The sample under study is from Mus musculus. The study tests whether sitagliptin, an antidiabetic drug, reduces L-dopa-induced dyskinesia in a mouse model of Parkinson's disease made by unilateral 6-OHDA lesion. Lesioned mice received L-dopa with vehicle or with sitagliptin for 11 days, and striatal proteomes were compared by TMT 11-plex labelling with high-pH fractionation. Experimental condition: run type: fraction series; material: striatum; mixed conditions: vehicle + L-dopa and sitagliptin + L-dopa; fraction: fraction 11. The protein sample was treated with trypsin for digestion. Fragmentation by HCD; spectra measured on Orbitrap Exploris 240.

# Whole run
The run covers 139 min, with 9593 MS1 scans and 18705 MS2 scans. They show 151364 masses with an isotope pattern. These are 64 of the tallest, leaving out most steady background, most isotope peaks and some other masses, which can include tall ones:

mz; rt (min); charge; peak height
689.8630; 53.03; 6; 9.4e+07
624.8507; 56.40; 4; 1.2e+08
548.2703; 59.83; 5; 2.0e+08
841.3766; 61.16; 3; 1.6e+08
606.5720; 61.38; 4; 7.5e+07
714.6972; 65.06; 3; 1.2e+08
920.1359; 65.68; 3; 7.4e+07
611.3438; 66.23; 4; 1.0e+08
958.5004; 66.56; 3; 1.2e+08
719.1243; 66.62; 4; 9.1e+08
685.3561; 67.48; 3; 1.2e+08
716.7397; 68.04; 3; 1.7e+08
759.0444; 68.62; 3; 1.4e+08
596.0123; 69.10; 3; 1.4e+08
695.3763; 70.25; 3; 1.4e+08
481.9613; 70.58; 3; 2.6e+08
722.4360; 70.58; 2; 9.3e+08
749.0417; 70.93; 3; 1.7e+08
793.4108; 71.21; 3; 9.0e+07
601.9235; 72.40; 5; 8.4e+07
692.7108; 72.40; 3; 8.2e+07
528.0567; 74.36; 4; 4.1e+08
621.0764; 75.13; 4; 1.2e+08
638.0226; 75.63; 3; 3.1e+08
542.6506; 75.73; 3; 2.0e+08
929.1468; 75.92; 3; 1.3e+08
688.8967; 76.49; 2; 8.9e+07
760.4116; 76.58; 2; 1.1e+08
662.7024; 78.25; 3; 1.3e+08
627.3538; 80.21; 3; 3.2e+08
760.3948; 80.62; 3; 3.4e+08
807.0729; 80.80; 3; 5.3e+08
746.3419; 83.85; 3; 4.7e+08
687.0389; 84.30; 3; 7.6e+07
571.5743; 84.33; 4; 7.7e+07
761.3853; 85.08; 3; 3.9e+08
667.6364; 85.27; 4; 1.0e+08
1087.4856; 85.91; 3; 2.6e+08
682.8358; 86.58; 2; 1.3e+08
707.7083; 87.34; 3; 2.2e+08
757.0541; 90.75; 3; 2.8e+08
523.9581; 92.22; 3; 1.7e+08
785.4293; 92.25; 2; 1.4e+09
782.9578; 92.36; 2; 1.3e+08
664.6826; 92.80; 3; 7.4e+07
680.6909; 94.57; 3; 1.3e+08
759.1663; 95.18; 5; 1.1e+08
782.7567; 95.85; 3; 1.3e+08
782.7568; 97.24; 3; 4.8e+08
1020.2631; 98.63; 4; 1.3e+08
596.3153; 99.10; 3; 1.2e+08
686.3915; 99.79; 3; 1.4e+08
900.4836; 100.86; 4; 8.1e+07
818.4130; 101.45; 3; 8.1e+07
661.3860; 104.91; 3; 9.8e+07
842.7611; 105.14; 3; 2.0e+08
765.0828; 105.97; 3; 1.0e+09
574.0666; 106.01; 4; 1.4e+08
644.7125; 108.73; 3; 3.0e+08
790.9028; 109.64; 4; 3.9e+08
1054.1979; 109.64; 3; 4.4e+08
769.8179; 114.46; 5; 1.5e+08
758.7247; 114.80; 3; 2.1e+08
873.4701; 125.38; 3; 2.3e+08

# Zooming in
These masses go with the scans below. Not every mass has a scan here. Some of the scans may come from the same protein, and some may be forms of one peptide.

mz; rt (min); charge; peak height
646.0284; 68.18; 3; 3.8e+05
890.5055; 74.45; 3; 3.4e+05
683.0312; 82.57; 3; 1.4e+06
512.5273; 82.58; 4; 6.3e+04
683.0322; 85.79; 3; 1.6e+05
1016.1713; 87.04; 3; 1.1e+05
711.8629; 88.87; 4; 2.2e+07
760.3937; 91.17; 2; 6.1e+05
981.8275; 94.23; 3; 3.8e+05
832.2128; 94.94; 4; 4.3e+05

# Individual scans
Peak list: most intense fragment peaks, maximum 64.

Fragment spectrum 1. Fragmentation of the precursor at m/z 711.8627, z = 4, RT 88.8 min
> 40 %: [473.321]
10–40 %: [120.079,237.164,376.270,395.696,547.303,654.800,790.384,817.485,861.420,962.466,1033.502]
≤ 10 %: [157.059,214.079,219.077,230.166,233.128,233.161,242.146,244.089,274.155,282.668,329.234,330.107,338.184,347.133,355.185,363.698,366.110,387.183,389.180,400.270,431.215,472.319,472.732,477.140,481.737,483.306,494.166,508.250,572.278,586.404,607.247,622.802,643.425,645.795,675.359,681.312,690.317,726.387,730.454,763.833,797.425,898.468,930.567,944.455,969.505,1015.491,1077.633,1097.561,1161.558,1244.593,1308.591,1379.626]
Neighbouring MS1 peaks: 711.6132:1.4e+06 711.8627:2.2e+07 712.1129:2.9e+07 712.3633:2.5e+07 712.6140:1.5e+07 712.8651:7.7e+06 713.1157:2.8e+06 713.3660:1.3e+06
Suggested sequence: [TMT6plex]-M[Oxidation]PRC[Carbamidomethyl]PAGAM[Oxidation]DEGPVDLRTRPK[TMT6plex] (tentative, 60%)
Protein: B-cell lymphoma 3 protein homolog (Bcl3, Q9Z2F6), if the peptide is right
Peak annotations:
| m/z | ion |
|---|---|
| 376.270 | y1 |
| 473.321 | y2 |
| 237.164 | y2^2 |
| 790.384 | b4 |
| 395.696 | b4^2 |
| 1015.491 | b7 |
| 508.250 | b7^2 |
| 797.425 | y12-18^2 |
| 726.387 | b4-64 |
| 387.183 | b4-17^2 |
| 347.133 | int(AGAM[Oxidation]) |
| 230.166 | whole tag |

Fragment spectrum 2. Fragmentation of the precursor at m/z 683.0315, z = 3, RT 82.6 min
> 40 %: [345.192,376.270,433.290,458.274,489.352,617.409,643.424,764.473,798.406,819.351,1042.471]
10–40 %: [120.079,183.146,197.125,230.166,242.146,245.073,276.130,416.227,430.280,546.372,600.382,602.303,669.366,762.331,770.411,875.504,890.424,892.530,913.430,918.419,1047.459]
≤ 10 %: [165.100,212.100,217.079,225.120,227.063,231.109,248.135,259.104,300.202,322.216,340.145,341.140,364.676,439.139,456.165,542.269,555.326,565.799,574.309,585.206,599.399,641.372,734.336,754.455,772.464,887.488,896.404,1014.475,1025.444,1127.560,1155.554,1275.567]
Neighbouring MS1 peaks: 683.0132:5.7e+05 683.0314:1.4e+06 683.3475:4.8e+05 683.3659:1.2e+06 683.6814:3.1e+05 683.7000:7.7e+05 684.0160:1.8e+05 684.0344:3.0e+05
Suggested sequence: [TMT6plex]-DIPNEN[Deamidated]ELQFQIK[TMT6plex] (firm, 99%)
Protein: AP-2 complex subunit beta (Ap2b1, Q9DBG3)
Peak annotations:
| m/z | ion |
|---|---|
| 376.270 | y1 |
| 489.352 | y2 |
| 617.409 | y3 |
| 764.473 | y4 |
| 892.530 | y5 |
| 345.192 | b1 |
| 458.274 | b2 |
| 555.326 | b3 |
| 669.366 | b4 |
| 798.406 | b5 |
| 913.430 | b6 |
| 1042.471 | b7 |
| 1155.554 | b8 |
| 599.399 | y3-18 |
| 600.382 | y3-17 |
| 875.504 | y5-17 |
| 896.404 | b6-17 |
| 1025.444 | b7-17 |
| 430.280 | a2 |
| 641.372 | a4 |
| 770.411 | a5 |
| 1014.475 | a7 |
| 1127.560 | a8 |
| 212.100 | int(PN) |
| 217.079 | int(EN[Deamidated]-28) |
| 227.063 | int(EN[Deamidated]-18) |
| 242.146 | int(LQ) |
| 245.073 | int(EN[Deamidated]) |
| 248.135 | int(QF-28) |
| 276.130 | int(QF) |
| 341.140 | int(PNE) |
| 456.165 | int(PNEN[Deamidated]) |
| 585.206 | int(PNEN[Deamidated]E) |
| 120.079 | immonium F |
| 230.166 | whole tag |

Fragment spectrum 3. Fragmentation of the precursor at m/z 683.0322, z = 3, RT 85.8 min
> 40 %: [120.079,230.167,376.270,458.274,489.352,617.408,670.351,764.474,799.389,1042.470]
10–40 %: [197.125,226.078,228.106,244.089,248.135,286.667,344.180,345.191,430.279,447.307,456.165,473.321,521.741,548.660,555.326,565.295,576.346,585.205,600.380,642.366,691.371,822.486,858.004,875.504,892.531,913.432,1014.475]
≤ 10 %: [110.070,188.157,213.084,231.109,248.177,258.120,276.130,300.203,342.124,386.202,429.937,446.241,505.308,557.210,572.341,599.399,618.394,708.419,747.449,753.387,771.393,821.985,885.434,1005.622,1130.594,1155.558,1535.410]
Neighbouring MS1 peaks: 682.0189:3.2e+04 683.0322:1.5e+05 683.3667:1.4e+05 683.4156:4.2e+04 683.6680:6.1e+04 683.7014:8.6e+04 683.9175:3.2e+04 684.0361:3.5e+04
Same precursor as scan 2, but 3 min later. A modification may sit on another residue here, which would move the fragments between the two sites. Recurring here: scan 2's b6, b7, b8, y1, y2, y3, y4 and y5.
Suggested sequence: [TMT6plex]-DIPN[Deamidated]ENELQFQIK[TMT6plex] (firm, 99%)
Protein: AP-2 complex subunit beta (Ap2b1, Q9DBG3)
Peak annotations:
| m/z | ion |
|---|---|
| 376.270 | y1 |
| 489.352 | y2 |
| 617.408 | y3 |
| 764.474 | y4 |
| 892.531 | y5 |
| 1005.622 | y6 |
| 345.191 | b1 |
| 458.274 | b2 |
| 555.326 | b3 |
| 670.351 | b4 |
| 799.389 | b5 |
| 913.432 | b6 |
| 1042.470 | b7 |
| 1155.558 | b8 |
| 599.399 | y3-18 |
| 600.380 | y3-17 |
| 747.449 | y4-17 |
| 875.504 | y5-17 |
| 430.279 | a2 |
| 771.393 | a5 |
| 885.434 | a6 |
| 1014.475 | a7 |
| 213.084 | int(PN[Deamidated]) |
| 226.078 | int(EN-18) |
| 244.089 | int(EN) |
| 248.135 | int(QF-28) |
| 276.130 | int(QF) |
| 342.124 | int(PN[Deamidated]E) |
| 456.165 | int(PN[Deamidated]EN) |
| 585.205 | int(PN[Deamidated]ENE) |
| 120.079 | immonium F |
| 230.167 | whole tag |

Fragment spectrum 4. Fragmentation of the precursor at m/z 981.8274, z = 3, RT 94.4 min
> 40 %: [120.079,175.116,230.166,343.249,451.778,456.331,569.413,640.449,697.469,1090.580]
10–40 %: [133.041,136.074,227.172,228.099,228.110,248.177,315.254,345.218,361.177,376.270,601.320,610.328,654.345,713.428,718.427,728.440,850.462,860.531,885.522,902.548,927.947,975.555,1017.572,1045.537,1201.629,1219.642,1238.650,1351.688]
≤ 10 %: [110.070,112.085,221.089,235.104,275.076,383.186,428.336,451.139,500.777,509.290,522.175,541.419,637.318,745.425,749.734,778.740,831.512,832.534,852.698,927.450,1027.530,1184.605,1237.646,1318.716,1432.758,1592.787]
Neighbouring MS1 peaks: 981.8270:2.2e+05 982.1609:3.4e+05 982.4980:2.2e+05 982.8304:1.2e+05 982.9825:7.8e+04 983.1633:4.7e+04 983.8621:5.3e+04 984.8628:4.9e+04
Suggested sequence: [TMT6plex]-LLLAGYDDFNC[Carbamidomethyl]NVW[Oxidation]DALK[TMT6plex]ADR (good, 90%)
Protein: Guanine nucleotide-binding protein G(I)/G(S)/G(T) subunit beta-1 (Gnb1, P62874)
Peak annotations:
| m/z | ion |
|---|---|
| 175.116 | y1 |
| 361.177 | y3 |
| 718.427 | y4 |
| 831.512 | y5 |
| 902.548 | y6 |
| 451.778 | y6^2 |
| 1017.572 | y7 |
| 509.290 | y7^2 |
| 1219.642 | y8 |
| 610.328 | y8^2 |
| 1318.716 | y9 |
| 1432.758 | y10 |
| 1592.787 | y11 |
| 927.450 | y13^2 |
| 343.249 | b1 |
| 456.331 | b2 |
| 569.413 | b3 |
| 640.449 | b4 |
| 697.469 | b5 |
| 860.531 | b6 |
| 975.555 | b7 |
| 1090.580 | b8 |
| 1237.646 | b9 |
| 1351.688 | b10 |
| 885.522 | y6-17 |
| 500.777 | y7-17^2 |
| 1201.629 | y8-18 |
| 601.320 | y8-18^2 |
| 315.254 | a1 |
| 428.336 | a2 |
| 541.419 | a3 |
| 832.534 | a6 |
| 221.089 | int(GY) |
| 227.172 | int(LL) |
| 275.076 | int(NC[Carbamidomethyl]) |
| 451.139 | int(GYDD) |
| 112.085 | immonium R-17 |
| 120.079 | immonium F |
| 133.041 | immonium C(cam) |
| 136.074 | immonium Y |
| 230.166 | whole tag |
| 927.947 | y13^2 isotope |
| 1238.650 | b9 isotope |

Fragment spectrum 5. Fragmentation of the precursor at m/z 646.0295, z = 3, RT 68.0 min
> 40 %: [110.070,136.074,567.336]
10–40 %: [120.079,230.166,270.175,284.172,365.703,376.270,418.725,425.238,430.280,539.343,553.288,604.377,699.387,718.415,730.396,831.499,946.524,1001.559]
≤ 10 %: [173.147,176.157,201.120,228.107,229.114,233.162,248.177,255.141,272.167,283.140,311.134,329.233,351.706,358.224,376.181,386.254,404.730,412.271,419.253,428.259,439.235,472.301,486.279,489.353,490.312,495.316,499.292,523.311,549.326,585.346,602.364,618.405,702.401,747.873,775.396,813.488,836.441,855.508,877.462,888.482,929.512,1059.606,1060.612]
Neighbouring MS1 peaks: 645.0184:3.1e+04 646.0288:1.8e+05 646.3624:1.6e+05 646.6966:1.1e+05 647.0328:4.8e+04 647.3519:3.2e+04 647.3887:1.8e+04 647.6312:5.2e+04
Suggested sequence: [TMT6plex]-QAGVNHVLIFELNPR (firm, 99%)
Protein: Solute carrier family 53 member 1 (Xpr1, Q9Z0U0)
Peak annotations:
| m/z | ion |
|---|---|
| 272.167 | y2 |
| 499.292 | y4 |
| 775.396 | y6 |
| 888.482 | y7 |
| 1001.559 | y8 |
| 358.224 | b1 |
| 486.279 | b3 |
| 585.346 | b4 |
| 699.387 | b5 |
| 836.441 | b6 |
| 418.725 | b6^2 |
| 255.141 | y2-17 |
| 567.336 | b4-18 |
| 110.070 | immonium H |
| 120.079 | immonium F |
| 230.166 | whole tag |

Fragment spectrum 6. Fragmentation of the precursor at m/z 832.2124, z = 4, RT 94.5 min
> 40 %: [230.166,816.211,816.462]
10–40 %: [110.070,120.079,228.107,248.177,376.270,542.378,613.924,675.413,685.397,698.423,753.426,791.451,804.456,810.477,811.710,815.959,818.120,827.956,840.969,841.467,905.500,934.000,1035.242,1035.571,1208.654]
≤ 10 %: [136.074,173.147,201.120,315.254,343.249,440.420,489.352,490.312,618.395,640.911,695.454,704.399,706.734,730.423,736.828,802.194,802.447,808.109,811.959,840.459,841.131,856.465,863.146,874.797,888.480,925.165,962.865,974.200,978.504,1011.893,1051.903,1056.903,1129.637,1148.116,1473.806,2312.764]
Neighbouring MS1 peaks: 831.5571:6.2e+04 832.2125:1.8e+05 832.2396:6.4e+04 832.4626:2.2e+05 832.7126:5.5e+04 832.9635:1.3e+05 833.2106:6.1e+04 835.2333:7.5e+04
Suggested sequence: [TMT6plex]-LGM[Oxidation]IVDK[TMT6plex]IDADK[TMT6plex]DGFVTEGELK[TMT6plex] (firm, 99%)
Protein: Calumenin (Calu, Q6XLQ8)
Peak annotations:
| m/z | ion |
|---|---|
| 376.270 | y1 |
| 489.352 | y2 |
| 618.395 | y3 |
| 675.413 | y4 |
| 804.456 | y5 |
| 905.500 | y6 |
| 1208.654 | y9 |
| 840.969 | y11^2 |
| 934.000 | y13^2 |
| 818.120 | y16^3 |
| 856.465 | y17^3 |
| 343.249 | b1 |
| 730.423 | b9^2 |
| 706.734 | b13^3 |
| 841.467 | b17^3 |
| 888.480 | y6-17 |
| 695.454 | b5-64 |
| 810.477 | b6-64 |
| 315.254 | a1 |
| 816.211 | prec-64^4 |
| 827.956 | prec-17^4 |
| 120.079 | immonium F |
| 230.166 | whole tag |
| 816.462 | prec-64^4 isotope |

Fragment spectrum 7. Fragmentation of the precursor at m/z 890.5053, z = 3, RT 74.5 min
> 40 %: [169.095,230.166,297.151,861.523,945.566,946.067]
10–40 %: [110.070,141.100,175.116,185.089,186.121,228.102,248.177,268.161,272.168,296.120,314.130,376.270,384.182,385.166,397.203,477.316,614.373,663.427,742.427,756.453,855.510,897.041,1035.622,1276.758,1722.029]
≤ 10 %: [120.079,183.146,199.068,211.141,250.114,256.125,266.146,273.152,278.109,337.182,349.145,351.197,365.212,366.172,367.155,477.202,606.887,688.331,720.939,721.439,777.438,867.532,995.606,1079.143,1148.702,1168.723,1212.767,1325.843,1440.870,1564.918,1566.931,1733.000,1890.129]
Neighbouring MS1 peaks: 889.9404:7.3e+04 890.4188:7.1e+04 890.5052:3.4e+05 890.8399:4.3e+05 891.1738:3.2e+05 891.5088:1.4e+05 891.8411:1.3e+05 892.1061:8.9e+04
Suggested sequence: [Acetyl]-SSPAQPAVPAPLADLK[TMT6plex]IQHTK[TMT6plex] (firm, 99%)
Protein: Aldehyde dehydrogenase 1A1 (Aldh1a1, P24549)
Peak annotations:
| m/z | ion |
|---|---|
| 376.270 | y1 |
| 477.316 | y2 |
| 614.373 | y3 |
| 742.427 | y4 |
| 855.510 | y5 |
| 1212.767 | y6 |
| 606.887 | y6^2 |
| 1325.843 | y7 |
| 663.427 | y7^2 |
| 1440.870 | y8 |
| 720.939 | y8^2 |
| 756.453 | y9^2 |
| 1722.029 | y11 |
| 861.523 | y11^2 |
| 897.041 | y12^2 |
| 1890.129 | y13 |
| 945.566 | y13^2 |
| 1079.143 | y16^2 |
| 314.130 | b3 |
| 385.166 | b4 |
| 199.068 | b2-18 |
| 296.120 | b3-18 |
| 367.155 | b4-18 |
| 256.125 | int(SPA) |
| 266.146 | int(PAP) |
| 268.161 | int(PAV) |
| 297.151 | int(PAQ) |
| 365.212 | int(PAVP) |
| 384.182 | int(SPAQ) |
| 397.203 | int(PLAD) |
| 867.532 | int(PLADLK[TMT6plex]) |
| 110.070 | immonium H |
| 230.166 | whole tag |
| 721.439 | y8^2 isotope |
| 946.067 | y13^2 isotope |

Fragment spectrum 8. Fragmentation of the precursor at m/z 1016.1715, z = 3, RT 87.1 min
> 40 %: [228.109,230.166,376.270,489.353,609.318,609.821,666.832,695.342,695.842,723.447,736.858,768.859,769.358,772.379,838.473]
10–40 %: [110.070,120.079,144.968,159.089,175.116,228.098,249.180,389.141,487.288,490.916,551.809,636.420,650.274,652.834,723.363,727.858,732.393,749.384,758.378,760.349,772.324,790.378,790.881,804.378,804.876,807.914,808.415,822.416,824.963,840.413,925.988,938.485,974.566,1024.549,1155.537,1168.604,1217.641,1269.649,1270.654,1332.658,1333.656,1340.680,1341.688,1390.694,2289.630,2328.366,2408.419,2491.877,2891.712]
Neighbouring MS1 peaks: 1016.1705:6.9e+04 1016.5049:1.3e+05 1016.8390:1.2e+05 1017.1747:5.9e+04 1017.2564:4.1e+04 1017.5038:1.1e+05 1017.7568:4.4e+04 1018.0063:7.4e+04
Suggested sequence: [TMT6plex]-RVSC[Carbamidomethyl]LGVTDDGM[Oxidation]AVATGSWDSFLK[TMT6plex] (firm, 99%)
Protein: Guanine nucleotide-binding protein G(I)/G(S)/G(T) subunit beta-1 (Gnb1, P62874) (or a close relative)
Peak annotations:
| m/z | ion |
|---|---|
| 376.270 | y1 |
| 489.353 | y2 |
| 636.420 | y3 |
| 723.447 | y4 |
| 838.473 | y5 |
| 1024.549 | y6 |
| 1168.604 | y8 |
| 1269.649 | y9 |
| 1340.680 | y10 |
| 732.393 | b4 |
| 551.809 | b8^2 |
| 1217.641 | b9 |
| 609.318 | b9^2 |
| 1332.658 | b10 |
| 666.832 | b10^2 |
| 695.342 | b11^2 |
| 768.859 | b12^2 |
| 804.378 | b13^2 |
| 760.349 | b12-17^2 |
| 389.141 | int(SWD) |
| 120.079 | immonium F |
| 159.089 | immonium W |
| 230.166 | whole tag |
| 609.821 | b9^2 isotope |
| 695.842 | b11^2 isotope |
| 769.358 | b12^2 isotope |
| 1270.654 | y9 isotope |
| 1333.656 | b10 isotope |

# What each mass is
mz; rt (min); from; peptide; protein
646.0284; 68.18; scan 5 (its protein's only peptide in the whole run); [TMT6plex]-QAGVNHVLIFELNPR; Xpr1 (rests on one peptide)
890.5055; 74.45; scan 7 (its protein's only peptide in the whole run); [Acetyl]-SSPAQPAVPAPLADLK[TMT6plex]IQHTK[TMT6plex]; Aldh1a1 (rests on one peptide)
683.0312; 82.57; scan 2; [TMT6plex]-DIPNEN[Deamidated]ELQFQIK[TMT6plex]; Ap2b1
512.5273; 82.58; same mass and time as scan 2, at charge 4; [TMT6plex]-DIPNEN[Deamidated]ELQFQIK[TMT6plex]; Ap2b1
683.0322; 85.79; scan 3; [TMT6plex]-DIPN[Deamidated]ENELQFQIK[TMT6plex]; Ap2b1
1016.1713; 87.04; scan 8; [TMT6plex]-RVSC[Carbamidomethyl]LGVTDDGM[Oxidation]AVATGSWDSFLK[TMT6plex]; Gnb1 (or a close relative)
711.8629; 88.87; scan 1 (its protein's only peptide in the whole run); [TMT6plex]-M[Oxidation]PRC[Carbamidomethyl]PAGAM[Oxidation]DEGPVDLRTRPK[TMT6plex] (uncertain); Bcl3, if the peptide is right (rests on one peptide)
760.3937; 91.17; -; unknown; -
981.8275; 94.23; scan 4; [TMT6plex]-LLLAGYDDFNC[Carbamidomethyl]NVW[Oxidation]DALK[TMT6plex]ADR; Gnb1
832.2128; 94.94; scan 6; [TMT6plex]-LGM[Oxidation]IVDK[TMT6plex]IDADK[TMT6plex]DGFVTEGELK[TMT6plex]; Calu

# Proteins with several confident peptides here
- Scans 4 and 8: 2 peptides of Guanine nucleotide-binding protein G(I)/G(S)/G(T) subunit beta-1 (Gnb1, P62874). These scans cover residues 284-304 and 314-337 of its 340 residues. 1 of the peptides could also come from a close relative.